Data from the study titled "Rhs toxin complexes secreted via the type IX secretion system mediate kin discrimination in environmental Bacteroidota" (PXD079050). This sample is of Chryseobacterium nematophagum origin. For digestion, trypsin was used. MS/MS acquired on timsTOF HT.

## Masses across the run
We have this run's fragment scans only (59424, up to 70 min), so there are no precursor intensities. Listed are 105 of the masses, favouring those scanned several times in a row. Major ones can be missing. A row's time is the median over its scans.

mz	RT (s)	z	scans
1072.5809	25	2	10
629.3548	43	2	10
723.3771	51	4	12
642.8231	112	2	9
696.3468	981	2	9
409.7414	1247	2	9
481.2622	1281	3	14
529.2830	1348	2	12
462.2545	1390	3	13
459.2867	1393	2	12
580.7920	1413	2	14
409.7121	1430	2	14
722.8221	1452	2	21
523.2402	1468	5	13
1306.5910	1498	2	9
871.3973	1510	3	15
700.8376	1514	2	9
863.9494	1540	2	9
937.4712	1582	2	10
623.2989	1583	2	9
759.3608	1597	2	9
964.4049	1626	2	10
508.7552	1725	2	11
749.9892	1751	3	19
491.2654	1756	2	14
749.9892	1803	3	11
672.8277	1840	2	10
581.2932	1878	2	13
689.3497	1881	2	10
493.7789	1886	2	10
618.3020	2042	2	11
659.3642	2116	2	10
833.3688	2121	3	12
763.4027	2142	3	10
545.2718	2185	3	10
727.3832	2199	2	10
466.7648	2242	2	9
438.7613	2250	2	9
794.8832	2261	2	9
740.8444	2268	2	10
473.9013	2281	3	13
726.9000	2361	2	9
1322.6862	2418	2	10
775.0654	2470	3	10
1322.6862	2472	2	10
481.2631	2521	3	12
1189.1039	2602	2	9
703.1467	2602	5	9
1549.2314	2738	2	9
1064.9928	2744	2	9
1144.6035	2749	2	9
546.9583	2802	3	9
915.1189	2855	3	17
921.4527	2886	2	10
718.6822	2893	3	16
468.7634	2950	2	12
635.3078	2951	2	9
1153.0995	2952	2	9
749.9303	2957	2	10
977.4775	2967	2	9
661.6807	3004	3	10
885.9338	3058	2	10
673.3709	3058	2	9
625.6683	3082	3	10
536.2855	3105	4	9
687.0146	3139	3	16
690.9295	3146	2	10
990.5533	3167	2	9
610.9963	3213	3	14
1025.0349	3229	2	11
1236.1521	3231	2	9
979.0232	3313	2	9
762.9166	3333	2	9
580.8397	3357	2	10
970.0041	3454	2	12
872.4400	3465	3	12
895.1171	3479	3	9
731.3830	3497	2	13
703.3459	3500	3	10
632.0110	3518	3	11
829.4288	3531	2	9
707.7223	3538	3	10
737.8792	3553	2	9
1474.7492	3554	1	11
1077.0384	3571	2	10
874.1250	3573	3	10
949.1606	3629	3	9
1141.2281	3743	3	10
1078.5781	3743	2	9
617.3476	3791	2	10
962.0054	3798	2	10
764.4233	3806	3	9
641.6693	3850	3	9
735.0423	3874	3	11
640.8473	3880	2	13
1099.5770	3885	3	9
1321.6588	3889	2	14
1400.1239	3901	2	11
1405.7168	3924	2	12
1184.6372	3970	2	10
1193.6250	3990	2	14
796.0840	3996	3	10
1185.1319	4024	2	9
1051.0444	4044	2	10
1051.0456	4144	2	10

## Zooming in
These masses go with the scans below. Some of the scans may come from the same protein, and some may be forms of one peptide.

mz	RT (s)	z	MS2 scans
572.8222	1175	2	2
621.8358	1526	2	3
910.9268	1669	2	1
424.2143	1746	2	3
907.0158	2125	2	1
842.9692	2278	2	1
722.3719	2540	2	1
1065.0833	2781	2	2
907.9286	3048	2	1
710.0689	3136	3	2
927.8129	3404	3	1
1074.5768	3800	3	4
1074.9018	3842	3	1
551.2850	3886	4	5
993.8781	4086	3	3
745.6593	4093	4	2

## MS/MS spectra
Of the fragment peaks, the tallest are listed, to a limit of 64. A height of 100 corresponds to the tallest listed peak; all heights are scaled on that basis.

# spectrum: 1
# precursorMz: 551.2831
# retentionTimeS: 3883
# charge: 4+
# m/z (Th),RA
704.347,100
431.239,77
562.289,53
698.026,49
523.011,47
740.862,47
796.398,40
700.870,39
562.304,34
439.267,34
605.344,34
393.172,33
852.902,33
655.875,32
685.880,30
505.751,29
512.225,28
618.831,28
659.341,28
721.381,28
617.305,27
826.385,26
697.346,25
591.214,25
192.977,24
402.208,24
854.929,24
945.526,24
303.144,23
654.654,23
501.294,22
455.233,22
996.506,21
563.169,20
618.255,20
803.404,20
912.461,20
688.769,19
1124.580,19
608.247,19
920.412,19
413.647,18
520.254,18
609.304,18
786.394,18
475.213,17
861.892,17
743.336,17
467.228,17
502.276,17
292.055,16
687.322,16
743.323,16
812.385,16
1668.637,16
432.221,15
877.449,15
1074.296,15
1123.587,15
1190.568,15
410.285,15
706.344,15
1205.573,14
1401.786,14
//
Labelled peaks: none
Likeliest peptide: unidentified

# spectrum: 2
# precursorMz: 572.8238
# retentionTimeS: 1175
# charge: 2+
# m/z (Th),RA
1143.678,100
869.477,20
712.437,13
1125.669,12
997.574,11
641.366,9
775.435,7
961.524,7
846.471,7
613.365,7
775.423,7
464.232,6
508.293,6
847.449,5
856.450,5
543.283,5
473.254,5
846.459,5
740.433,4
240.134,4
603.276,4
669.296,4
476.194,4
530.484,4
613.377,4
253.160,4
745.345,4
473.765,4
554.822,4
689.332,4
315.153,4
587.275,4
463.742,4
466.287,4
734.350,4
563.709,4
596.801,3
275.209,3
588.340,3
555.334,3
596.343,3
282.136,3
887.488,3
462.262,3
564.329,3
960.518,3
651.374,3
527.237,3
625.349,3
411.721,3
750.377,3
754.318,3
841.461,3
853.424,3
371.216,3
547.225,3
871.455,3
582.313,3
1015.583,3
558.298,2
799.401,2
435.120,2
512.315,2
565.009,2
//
Labelled peaks: y2 +KK 275.21, y7 775.44, y8 +A 846.47, y9 +N 960.52
Likeliest peptide: AINAANDLSKK, 0.90
From: Class I SAM-dependent methyltransferase (D1632_12070, A0A3M7L6Y5)

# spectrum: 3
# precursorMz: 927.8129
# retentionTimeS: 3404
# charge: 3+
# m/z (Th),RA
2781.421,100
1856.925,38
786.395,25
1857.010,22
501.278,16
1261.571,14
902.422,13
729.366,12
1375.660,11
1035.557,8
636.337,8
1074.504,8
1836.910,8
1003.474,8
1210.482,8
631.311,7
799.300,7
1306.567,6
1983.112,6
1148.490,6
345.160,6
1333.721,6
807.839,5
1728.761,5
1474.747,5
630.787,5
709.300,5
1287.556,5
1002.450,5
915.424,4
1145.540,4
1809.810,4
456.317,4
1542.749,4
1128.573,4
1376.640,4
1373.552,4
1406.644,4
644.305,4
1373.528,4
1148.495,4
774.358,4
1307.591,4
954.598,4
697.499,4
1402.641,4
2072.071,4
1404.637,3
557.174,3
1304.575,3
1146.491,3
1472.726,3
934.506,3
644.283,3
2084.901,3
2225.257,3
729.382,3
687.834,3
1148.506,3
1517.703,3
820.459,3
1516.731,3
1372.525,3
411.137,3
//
Labelled peaks: y4 456.32, y6 +LK 697.50, y8 +EQ 954.60, y17 1983.11, y19 +EI 2225.26, b5 557.17, b7 +EI 799.30, b11 1210.48, b12 +Y 1373.55, b15 +IEL 1728.76, b18 +VEQ 2084.90, b16-H2O 1809.81, precursor 2781.42
Likeliest peptide: GC[Carbamidomethyl]SDHEIPENAYIELVEQLKPIVK, 0.90
From: DUF2480 family protein (D1631_17490, A0A3M7L9F6)

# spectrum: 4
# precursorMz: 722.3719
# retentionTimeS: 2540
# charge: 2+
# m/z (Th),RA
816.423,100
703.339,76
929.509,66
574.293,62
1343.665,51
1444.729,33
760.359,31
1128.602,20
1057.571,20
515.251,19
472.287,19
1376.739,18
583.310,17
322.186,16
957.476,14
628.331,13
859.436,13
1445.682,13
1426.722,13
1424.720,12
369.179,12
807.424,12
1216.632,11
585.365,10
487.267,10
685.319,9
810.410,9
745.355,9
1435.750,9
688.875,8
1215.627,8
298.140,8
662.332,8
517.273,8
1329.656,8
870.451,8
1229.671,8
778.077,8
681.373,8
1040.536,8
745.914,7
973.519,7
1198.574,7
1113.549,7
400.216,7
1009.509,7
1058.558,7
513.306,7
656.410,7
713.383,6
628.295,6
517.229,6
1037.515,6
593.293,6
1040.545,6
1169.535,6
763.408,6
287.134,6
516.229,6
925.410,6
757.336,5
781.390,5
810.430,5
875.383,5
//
Labelled peaks: y4 517.27, y5 +G 574.29, y6 +E 703.34, y7 +L 816.42, y8 +L 929.51, y9 +Q 1057.57, y10 +A 1128.60, y11 +S 1215.63, b5 515.25, b6 +L 628.33, b8 +LE 870.45, y6-H2O 685.32, y9-NH3 1040.54, b3-H2O 298.14, b4-H2O 369.18, precursor-H2O++ 713.38, internal-SAQ 287.13, y11 M+1 1216.63
Likeliest peptide: DISAQLLEGEVNR, 0.99
From: Gamma carbonic anhydrase family protein (D1631_16095, A0A3M7L8T8)

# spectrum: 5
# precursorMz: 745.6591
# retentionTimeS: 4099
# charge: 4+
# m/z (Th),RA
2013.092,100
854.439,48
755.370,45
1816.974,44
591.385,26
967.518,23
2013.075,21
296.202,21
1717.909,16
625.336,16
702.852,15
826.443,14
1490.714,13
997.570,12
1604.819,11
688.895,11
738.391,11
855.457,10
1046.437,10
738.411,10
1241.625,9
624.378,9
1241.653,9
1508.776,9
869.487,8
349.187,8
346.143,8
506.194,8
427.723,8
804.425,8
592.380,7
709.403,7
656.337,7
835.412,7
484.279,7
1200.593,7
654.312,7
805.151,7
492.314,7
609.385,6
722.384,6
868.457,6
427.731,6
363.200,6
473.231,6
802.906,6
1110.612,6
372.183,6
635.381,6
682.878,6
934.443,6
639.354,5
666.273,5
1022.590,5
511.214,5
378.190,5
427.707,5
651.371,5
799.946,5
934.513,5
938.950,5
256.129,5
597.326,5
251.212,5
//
Labelled peaks: y5 635.38, y7 +SF 869.49, y8 +K 997.57, y10 +ED 1241.65, y11++ +Y 702.85, y13 +TV 1604.82, y13++ 802.91, y14 +I 1717.91, y15 +V 1816.97, y16+++ +V 639.35, y17 +P 2013.09, y18+++ +L 709.40, b4 473.23, b7 +PGQ 755.37, b7++ 378.19, b8 +V 854.44, b8++ 427.72, b9 +L 967.52, b17++ 934.51, a8 826.44
Likeliest peptide: TQDKPGQVLPVVITVYEDKSFEFVIK, 0.99
From: Large ribosomal subunit protein uL11 (rplK, A0A3M7L9A4)

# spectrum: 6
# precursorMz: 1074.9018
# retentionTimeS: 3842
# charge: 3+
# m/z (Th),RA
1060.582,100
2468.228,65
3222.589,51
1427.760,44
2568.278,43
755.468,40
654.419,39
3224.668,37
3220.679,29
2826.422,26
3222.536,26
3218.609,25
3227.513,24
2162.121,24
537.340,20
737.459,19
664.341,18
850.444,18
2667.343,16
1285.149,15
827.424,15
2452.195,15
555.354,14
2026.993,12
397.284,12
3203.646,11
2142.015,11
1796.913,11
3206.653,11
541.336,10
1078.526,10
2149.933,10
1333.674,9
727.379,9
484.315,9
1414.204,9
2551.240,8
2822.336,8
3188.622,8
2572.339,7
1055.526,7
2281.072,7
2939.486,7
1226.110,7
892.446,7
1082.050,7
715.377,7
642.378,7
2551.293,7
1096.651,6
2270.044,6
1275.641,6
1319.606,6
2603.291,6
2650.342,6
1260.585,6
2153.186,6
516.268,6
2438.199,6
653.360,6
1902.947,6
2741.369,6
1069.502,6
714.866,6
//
Labelled peaks: y5 664.34, y7 +SV 850.44, y9 +PI 1060.58, y13 1427.76, y22 2468.23, y23++ +T 1285.15, y26 +SAV 2826.42, y27 +I 2939.49, b4 397.28, b5 +S 484.32, b6 +A 555.35, b7 +V 654.42, b8 +T 755.47, b11 +PIM 1096.65, y19-NH3++ 1055.53, y22-NH3++ 1226.11, y23-H2O 2551.24, y24-H2O 2650.34, b6-H2O 537.34, b8-H2O 737.46
Likeliest peptide: AVLISAVTPIMVQ[Deamidated]NENNPNGVPISVFNDIR, 0.30; alternatively AVLISAVTPIMVQN[Deamidated]ENNPNGVPISVFNDIR, 0.20; alternatively AVLISAVTPIMVQNENN[Deamidated]PNGVPISVFNDIR, 0.20; alternatively AVLISAVTPIMVQNEN[Deamidated]NPNGVPISVFNDIR, 0.15; alternatively something unlisted, 0.15
From: Alpha/beta hydrolase (D1632_10980, A0A3M7LDE8)

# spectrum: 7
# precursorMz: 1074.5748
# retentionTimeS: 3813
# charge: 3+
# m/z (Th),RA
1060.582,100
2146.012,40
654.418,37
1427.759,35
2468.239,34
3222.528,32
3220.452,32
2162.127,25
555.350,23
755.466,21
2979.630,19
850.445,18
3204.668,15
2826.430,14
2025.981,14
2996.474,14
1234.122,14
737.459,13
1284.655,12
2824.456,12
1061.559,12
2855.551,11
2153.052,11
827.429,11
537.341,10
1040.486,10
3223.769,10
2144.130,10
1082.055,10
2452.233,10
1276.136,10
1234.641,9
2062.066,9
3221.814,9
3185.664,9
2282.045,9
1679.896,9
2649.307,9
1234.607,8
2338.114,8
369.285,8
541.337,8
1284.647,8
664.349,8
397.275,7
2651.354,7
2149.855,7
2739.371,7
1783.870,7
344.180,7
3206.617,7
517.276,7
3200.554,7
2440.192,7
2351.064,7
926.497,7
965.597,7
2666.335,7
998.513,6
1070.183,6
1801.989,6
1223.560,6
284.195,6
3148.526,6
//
Labelled peaks: y4 517.28, y5 +F 664.35, y7 +SV 850.45, y9 +PI 1060.58, y13 1427.76, y22++ 1234.12, y23++ +T 1284.65, b3 +AVL 284.20, b4 +I 397.28, b6 +SA 555.35, b7 +V 654.42, b8 +T 755.47, b10 +PI 965.60, b21 2162.13, y23-NH3++ 1276.14, y24-H2O 2649.31, b6-H2O 537.34, b8-H2O 737.46, b21-H2O 2144.13, a4 369.29
Likeliest peptide: AVLISAVTPIMVQNENNPNGVPISVFNDIR, 0.90
From: Alpha/beta hydrolase (D1632_10980, A0A3M7LDE8)

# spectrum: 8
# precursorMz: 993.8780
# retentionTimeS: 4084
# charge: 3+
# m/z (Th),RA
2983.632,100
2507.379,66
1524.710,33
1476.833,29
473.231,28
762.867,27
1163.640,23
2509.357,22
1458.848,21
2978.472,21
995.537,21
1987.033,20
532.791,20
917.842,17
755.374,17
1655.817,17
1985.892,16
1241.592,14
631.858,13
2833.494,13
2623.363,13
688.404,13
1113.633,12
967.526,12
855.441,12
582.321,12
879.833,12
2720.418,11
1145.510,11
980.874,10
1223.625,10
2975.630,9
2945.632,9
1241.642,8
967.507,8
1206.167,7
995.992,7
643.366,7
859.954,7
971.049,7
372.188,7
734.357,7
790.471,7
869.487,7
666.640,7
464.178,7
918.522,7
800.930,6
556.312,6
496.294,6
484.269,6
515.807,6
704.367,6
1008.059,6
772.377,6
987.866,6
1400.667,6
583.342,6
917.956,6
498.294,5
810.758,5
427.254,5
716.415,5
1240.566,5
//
The same neutral mass as scan 5, in a different charge state and at about the same time. Shared peaks include that scan's b4, b7, b9, y7 and y10.
Labelled peaks: y7 869.49, y10 +EDK 1241.64, y22 2507.38, b4 473.23, b7 +PGQ 755.37, b9 +VL 967.53, b9++ 484.27, b10++ +P 532.79, b11 +V 1163.64, b11++ 582.32, b12++ +V 631.86, b13++ +I 688.40, b14 +T 1476.83, b24 2720.42, b25 +I 2833.49, y10-H2O 1223.63, b14-H2O 1458.85, precursor-H2O+++ 987.87, internal-QDK 372.19
Likeliest peptide: TQDKPGQVLPVVITVYEDKSFEFVIK, 0.90
From: Large ribosomal subunit protein uL11 (rplK, A0A3M7L9A4)

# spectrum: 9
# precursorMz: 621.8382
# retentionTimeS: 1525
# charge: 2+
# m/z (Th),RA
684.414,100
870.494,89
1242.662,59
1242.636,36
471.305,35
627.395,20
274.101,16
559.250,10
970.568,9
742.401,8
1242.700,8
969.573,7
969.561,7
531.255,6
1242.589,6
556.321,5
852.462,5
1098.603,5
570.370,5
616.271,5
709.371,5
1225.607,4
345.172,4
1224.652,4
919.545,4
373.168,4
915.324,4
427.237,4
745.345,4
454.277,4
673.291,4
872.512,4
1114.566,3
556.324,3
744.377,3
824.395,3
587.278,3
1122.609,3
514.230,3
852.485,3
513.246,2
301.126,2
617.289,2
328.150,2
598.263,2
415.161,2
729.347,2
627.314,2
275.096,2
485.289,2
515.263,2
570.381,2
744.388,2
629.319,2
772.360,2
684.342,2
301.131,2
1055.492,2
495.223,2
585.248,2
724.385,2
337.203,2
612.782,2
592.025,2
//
Labelled peaks: y4 471.31, y5 +V 570.37, y6 +G 627.40, y7 +G 684.41, y8 +W 870.49, y9 +V 969.56, y9++ 485.29, y10 +E 1098.60, b3 +SGE 274.10, b4 +V 373.17, b5 +W 559.25, b6 +G 616.27, b7 +G 673.29, b8 +V 772.36, y4-NH3 454.28, y8-NH3++ 427.24, b6-H2O 598.26, a5 531.26, precursor 1242.66, internal-WGG 301.13
Likeliest peptide: SGEVWGGVPARK, 0.99
From: Gamma carbonic anhydrase family protein (D1631_16095, A0A3M7L8T8)

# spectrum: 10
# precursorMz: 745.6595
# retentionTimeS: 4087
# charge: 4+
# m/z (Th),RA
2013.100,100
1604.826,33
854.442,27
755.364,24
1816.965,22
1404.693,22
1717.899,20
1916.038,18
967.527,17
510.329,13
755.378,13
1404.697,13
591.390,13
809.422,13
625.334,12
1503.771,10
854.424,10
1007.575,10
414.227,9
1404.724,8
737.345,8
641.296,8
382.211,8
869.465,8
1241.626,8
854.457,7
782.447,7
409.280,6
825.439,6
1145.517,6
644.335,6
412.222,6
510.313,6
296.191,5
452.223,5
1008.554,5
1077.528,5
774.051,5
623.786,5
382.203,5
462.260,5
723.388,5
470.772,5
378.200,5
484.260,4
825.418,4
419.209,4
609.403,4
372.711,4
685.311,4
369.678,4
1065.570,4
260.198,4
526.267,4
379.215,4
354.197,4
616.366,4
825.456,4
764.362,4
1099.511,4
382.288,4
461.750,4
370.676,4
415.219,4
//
The same precursor as scan 5 and at about the same time. The peaks in common include that scan's b7, b8, b9, y10, y13, y14, y15 and y17.
Labelled peaks: y2 +IK 260.20, y6 782.45, y7 +S 869.47, y10 +EDK 1241.63, y11 +Y 1404.70, y12 +V 1503.77, y13 +T 1604.83, y14 +I 1717.90, y15 +V 1816.97, y16 +V 1916.04, y17 +P 2013.10, b7 755.36, b8 +V 854.44, b9 +L 967.53, b9++ 484.26, b22+++ 825.44, b7-H2O 737.35, b7-NH3++ 369.68, b8-NH3++ 419.21, internal-VLPV 409.28, internal-PVVIT 510.33
Likeliest peptide: TQDKPGQVLPVVITVYEDKSFEFVIK, 0.99
From: Large ribosomal subunit protein uL11 (rplK, A0A3M7L9A4)

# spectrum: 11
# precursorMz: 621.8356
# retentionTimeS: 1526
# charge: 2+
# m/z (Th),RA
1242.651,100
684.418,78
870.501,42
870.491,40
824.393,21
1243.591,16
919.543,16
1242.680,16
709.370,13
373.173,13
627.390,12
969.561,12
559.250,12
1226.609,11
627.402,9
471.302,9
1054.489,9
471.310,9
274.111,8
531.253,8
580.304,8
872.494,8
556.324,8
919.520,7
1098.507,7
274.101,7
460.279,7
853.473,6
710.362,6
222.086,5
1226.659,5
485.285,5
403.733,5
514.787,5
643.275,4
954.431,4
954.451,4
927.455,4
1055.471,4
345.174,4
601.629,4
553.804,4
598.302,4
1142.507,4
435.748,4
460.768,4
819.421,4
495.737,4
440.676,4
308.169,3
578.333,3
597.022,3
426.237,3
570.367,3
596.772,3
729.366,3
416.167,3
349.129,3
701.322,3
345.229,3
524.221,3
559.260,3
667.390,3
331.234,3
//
Same precursor as scan 9 and at about the same time. The peaks in common include scan 9's b5, y4, y5, y6, y7, y8, y9 and y9++.
Labelled peaks: y4 471.30, y5 +V 570.37, y6 +G 627.39, y7 +G 684.42, y8 +W 870.49, y8++ 435.75, y9 +V 969.56, y9++ 485.29, b3 +SGE 274.10, b4 +V 373.17, b5 +W 559.25, y7-NH3 667.39, y8-NH3 853.47, a4 345.17, a5 531.25, precursor 1242.65
Likeliest peptide: SGEVWGGVPARK, 0.99
From: Gamma carbonic anhydrase family protein (D1631_16095, A0A3M7L8T8)

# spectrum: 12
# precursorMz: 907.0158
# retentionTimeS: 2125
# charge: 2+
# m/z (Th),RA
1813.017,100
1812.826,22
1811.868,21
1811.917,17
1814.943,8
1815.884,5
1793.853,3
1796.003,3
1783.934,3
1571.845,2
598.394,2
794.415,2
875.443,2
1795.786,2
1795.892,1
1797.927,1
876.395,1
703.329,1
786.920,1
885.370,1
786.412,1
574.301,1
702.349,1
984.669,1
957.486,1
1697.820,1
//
Labelled peaks: y5 574.30, y6 +E 703.33, y14 1571.85, y14++ 786.41, b5 598.39, precursor 1813.02, y14++ M+1 786.92
Likeliest peptide: KIKDISAQLLEGEVNR, 0.90
From: Gamma carbonic anhydrase family protein (D1631_16095, A0A3M7L8T8)

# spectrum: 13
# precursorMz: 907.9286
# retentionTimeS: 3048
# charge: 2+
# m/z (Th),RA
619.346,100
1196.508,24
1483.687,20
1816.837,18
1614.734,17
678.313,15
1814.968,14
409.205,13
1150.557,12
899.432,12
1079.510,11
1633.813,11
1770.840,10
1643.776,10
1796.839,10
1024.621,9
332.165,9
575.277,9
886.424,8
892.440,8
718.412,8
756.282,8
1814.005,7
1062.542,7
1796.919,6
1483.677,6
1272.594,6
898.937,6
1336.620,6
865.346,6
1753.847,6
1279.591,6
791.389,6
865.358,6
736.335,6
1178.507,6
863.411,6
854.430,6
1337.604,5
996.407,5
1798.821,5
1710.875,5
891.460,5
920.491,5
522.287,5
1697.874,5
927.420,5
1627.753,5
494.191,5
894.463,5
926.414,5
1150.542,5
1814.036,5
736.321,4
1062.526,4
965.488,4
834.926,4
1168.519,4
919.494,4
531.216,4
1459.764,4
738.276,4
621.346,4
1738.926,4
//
Labelled peaks: y3 +FKN[Deamidated] 409.21, y4 +I 522.29, y5 +P 619.35, y6 +V 718.41, y8 +SN 919.49, y9 +C[Carbamidomethyl] 1079.51, y10 +A 1150.56, y11 +E 1279.59, y12 +G 1336.62, y13 +F 1483.69, y14 +M 1614.73, b3 +SLM 332.17, b7 736.34, b11 1196.51, b11-H2O 1178.51, a11 1168.52
Likeliest peptide: SLMFGEAC[Carbamidomethyl]SNVPIFKN[Deamidated], 0.99
From: DUF2480 family protein (D1631_17490, A0A3M7L9F6)

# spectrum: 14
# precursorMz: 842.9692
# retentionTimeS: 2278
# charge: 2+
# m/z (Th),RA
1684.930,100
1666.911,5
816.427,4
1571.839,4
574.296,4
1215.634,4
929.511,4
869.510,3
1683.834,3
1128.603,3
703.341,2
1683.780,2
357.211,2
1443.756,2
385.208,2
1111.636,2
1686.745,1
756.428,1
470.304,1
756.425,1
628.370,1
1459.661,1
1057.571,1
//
Relative to scan 12, this peptide measures about 128.09 Da lighter. Recurring here: scan 12's y5, y6 and y14. Shifted by that mass: that scan's b5 to 470.30 (b4 here).
Labelled peaks: y5 574.30, y6 +E 703.34, y7 +L 816.43, y8 +L 929.51, y9 +Q 1057.57, y10 +A 1128.60, y11 +S 1215.63, y13 +DI 1443.76, y14 +K 1571.84, b3 +IKD 357.21, b4 +I 470.30, b6 +SA 628.37, b7 +Q 756.43, b8 +L 869.51, b10 +LE 1111.64, precursor 1684.93
Likeliest peptide: IKDISAQLLEGEVNR, 0.99
From: Gamma carbonic anhydrase family protein (D1631_16095, A0A3M7L8T8)

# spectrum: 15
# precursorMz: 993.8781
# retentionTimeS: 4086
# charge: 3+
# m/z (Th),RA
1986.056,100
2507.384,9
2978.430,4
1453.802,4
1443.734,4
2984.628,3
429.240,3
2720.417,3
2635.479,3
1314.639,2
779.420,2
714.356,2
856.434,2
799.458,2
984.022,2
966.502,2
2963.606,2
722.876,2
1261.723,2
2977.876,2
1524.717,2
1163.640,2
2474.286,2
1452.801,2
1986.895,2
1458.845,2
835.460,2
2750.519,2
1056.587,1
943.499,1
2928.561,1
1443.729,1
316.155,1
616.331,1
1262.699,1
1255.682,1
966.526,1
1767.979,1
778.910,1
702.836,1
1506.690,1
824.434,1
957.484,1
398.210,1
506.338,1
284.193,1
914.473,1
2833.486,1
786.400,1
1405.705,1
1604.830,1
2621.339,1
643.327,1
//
Same precursor as scan 8 and at about the same time. The peaks in common include scan 8's b11, b24, b25 and y22.
Labelled peaks: y4 506.34, y13 1604.83, y22 2507.38, y23 +K 2635.48, y24 +D 2750.52, b11 1163.64, b12 +V 1262.70, b22 2474.29, b23 +F 2621.34, b24 +V 2720.42, b25 +I 2833.49, b14-H2O 1458.85
Likeliest peptide: TQDKPGQVLPVVITVYEDKSFEFVIK, 0.90
From: Large ribosomal subunit protein uL11 (rplK, A0A3M7L9A4)
Looks chimeric with: SEVIIKEDLTAAAYAAYR, charge 2, m/z 992.52; its peaks: y6 714.36, b7 799.46, y8 856.43, y9 957.48, y12 1314.64

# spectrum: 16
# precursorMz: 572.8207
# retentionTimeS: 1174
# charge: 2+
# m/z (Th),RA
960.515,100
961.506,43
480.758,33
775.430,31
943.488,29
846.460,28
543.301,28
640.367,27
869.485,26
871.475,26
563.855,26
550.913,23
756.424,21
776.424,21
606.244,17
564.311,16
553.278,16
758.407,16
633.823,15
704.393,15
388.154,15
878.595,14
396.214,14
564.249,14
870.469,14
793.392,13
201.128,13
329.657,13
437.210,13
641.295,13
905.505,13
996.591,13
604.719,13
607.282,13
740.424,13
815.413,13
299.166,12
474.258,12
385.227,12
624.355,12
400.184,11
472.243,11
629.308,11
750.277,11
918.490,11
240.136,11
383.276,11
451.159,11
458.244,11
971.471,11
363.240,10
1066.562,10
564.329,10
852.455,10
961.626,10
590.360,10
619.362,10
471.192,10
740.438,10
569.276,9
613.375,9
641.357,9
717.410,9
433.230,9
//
Same precursor as scan 2 and at about the same time. The peaks in common include scan 2's y7, y8 and y9.
Labelled peaks: y5 590.36, y6 +N 704.39, y7 +A 775.43, y8 +A 846.46, y9 +N 960.52, y9++ 480.76, b3 +AIN 299.17, y7-NH3 758.41, y9-NH3 943.49, y9-NH3++ 472.24, precursor-NH3++ 564.31
Likeliest peptide: AINAANDLSKK, 0.99
From: Class I SAM-dependent methyltransferase (D1632_12070, A0A3M7L6Y5)

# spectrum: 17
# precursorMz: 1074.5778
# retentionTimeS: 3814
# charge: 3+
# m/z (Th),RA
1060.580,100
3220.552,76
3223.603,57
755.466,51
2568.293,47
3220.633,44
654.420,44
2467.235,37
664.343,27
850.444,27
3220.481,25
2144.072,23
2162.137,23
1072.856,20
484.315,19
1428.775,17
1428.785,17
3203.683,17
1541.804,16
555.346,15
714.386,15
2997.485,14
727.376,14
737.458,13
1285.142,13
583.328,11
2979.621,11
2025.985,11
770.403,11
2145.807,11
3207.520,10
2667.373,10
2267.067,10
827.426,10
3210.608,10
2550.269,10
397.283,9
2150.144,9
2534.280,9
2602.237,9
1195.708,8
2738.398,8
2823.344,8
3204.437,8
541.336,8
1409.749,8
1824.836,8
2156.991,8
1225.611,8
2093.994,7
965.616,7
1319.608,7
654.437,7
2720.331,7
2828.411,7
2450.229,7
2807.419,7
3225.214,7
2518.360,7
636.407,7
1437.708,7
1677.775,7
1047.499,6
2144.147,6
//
Same precursor as scan 7 and at about the same time. Recurring here: scan 7's b6, b7, b8, b10, b21, y5, y7 and y9.
Labelled peaks: y5 664.34, y7 +SV 850.44, y9 +PI 1060.58, y13++ 714.39, y14 +N 1541.80, y22 2467.24, y23 +T 2568.29, y24 +V 2667.37, y25 +A 2738.40, b4 397.28, b5 +S 484.32, b6 +A 555.35, b7 +V 654.42, b8 +T 755.47, b10 +PI 965.62, b12 +MV 1195.71, b21 2162.14, y13-H2O 1409.75, y22-NH3 2450.23, y22-NH3++ 1225.61, y23-H2O 2550.27, y26-H2O 2807.42, b7-H2O 636.41, b8-H2O 737.46, b21-H2O 2144.15
Likeliest peptide: AVLISAVTPIMVQNENNPNGVPISVFNDIR, 0.90
From: Alpha/beta hydrolase (D1632_10980, A0A3M7LDE8)

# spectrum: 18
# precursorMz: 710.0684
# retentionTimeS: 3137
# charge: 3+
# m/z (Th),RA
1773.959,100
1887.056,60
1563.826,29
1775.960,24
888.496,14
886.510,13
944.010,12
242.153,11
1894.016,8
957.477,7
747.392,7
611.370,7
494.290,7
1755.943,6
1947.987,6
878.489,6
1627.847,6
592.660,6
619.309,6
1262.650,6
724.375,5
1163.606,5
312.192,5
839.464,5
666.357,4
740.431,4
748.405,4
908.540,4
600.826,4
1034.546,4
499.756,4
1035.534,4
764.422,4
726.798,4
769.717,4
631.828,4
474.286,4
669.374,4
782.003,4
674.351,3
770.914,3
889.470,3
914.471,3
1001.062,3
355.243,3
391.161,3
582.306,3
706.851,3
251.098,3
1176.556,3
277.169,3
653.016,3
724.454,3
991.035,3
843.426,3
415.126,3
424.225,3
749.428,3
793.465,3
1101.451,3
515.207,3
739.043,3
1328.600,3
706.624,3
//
Labelled peaks: y5 619.31, y6 +K 747.39, y9 +SSL 1034.55, y10 +E 1163.61, y10++ 582.31, y11 +V 1262.65, y11++ 631.83, y14 +TSL 1563.83, y16 +PI 1773.96, y17 +I 1887.06, y17++ 944.01, b2 +IQ 242.15, y16-H2O 1755.94, y16-H2O++ 878.49, internal-PIT 312.19
Likeliest peptide: IQIPITSLVESSLKEQQSK, 0.90
From: DUF4403 family protein (D1632_16470, A0A3M7L7C2)

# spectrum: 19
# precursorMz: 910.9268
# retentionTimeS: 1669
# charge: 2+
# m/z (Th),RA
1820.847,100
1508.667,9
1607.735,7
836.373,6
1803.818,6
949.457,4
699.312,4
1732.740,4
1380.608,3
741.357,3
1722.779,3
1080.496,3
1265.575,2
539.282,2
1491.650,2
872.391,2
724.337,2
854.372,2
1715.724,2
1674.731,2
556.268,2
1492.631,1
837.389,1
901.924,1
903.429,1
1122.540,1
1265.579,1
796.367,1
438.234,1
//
Labelled peaks: y3 +YQK 438.23, y4 +T 539.28, y5 +C[Carbamidomethyl] 699.31, y6 +H 836.37, y7 +L 949.46, y8 +M 1080.50, y10 +NA 1265.58, y11 +D 1380.61, y12 +Q 1508.67, y13 +V 1607.74, b5 556.27, b7 +NA 741.36, b8 +M 872.39, b10 +LH 1122.54, b14 1674.73, y12-NH3 1491.65, precursor-H2O++ 901.92, precursor 1820.85
Likeliest peptide: VNVQDNAMLHC[Carbamidomethyl]TYQK, 0.99
From: Gamma carbonic anhydrase family protein (D1631_16095, A0A3M7L8T8)

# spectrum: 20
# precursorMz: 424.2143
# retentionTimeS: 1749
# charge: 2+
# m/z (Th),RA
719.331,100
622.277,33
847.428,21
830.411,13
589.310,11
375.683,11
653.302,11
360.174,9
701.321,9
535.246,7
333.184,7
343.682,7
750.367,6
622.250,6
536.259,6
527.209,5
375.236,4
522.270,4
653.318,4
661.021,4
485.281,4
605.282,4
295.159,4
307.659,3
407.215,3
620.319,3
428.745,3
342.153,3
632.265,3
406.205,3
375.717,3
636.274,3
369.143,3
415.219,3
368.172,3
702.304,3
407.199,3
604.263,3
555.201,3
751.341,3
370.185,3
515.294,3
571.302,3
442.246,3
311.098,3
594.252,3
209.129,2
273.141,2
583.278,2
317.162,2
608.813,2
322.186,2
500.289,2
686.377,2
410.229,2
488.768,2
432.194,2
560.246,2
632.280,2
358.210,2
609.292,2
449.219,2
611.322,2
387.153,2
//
Labelled peaks: none
Likeliest peptide: no confident match

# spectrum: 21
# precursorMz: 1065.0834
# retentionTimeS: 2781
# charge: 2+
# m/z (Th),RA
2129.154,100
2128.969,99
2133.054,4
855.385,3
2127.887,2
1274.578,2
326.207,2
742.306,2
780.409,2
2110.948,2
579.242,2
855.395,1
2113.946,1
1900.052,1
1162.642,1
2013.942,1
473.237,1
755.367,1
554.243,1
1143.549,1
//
Compared with scan 5, this peptide measures about 850.46 Da lighter. Recurring here: scan 5's b4 and b7. Shifted by that mass: that scan's y17 to 1162.64 (y10 here).
Labelled peaks: y4 554.24, y10 1162.64, y17 1900.05, b4 473.24, b7 +PGQ 755.37, precursor 2129.15
Likeliest peptide: TQDKPGQVLPVVITVYEDK, 0.90
From: Large ribosomal subunit protein uL11 (rplK, A0A3M7L9A4)
Looks chimeric with: DKGYDYIMDANSSAFIYR, charge 2, m/z 1064.99; its peaks: b5 579.24, b6 742.31, b7 855.40, y10 1143.55, y11 1274.58, y17 2013.94

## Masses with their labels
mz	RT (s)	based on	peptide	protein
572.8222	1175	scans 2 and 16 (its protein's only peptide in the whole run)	AINAANDLSKK	Class I SAM-dependent methyltransferase (A0A3M7L6Y5) (rests on one peptide)
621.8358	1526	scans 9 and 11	SGEVWGGVPARK	Gamma carbonic anhydrase family protein (A0A3M7L8T8)
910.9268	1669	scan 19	VNVQDNAMLHC[Carbamidomethyl]TYQK	Gamma carbonic anhydrase family protein (A0A3M7L8T8)
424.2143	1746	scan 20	unassigned	-
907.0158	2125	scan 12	KIKDISAQLLEGEVNR	Gamma carbonic anhydrase family protein (A0A3M7L8T8)
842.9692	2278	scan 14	IKDISAQLLEGEVNR	Gamma carbonic anhydrase family protein (A0A3M7L8T8)
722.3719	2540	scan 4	DISAQLLEGEVNR	Gamma carbonic anhydrase family protein (A0A3M7L8T8)
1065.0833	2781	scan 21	TQDKPGQVLPVVITVYEDK	rplK
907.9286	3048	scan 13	SLMFGEAC[Carbamidomethyl]SNVPIFKN[Deamidated]	DUF2480 family protein (A0A3M7L9F6)
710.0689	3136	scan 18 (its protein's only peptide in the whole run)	IQIPITSLVESSLKEQQSK	DUF4403 family protein (A0A3M7L7C2) (rests on one peptide)
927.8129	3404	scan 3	GC[Carbamidomethyl]SDHEIPENAYIELVEQLKPIVK	DUF2480 family protein (A0A3M7L9F6)
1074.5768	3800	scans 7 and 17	AVLISAVTPIMVQNENNPNGVPISVFNDIR	Alpha/beta hydrolase (A0A3M7LDE8)
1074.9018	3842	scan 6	AVLISAVTPIMVQ[Deamidated]NENNPNGVPISVFNDIR (site uncertain)	Alpha/beta hydrolase (A0A3M7LDE8)
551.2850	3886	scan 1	unassigned	-
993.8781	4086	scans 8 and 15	TQDKPGQVLPVVITVYEDKSFEFVIK	rplK
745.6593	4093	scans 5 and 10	TQDKPGQVLPVVITVYEDKSFEFVIK	rplK

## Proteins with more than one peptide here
- Scans 3 and 13: 2 peptides of DUF2480 family protein (D1631_17490, A0A3M7L9F6). These scans cover residues 130-169 of its 169 residues.
- Scans 4, 9, 11, 12, 14 and 19: 5 peptides of Gamma carbonic anhydrase family protein (D1631_16095, A0A3M7L8T8). These scans cover residues 57-71 and 131-157 of its 178 residues.
- Scans 5, 8, 10, 15 and 21: 2 peptides of Large ribosomal subunit protein uL11 (rplK, A0A3M7L9A4). These scans cover residues 46-71 of its 147 residues.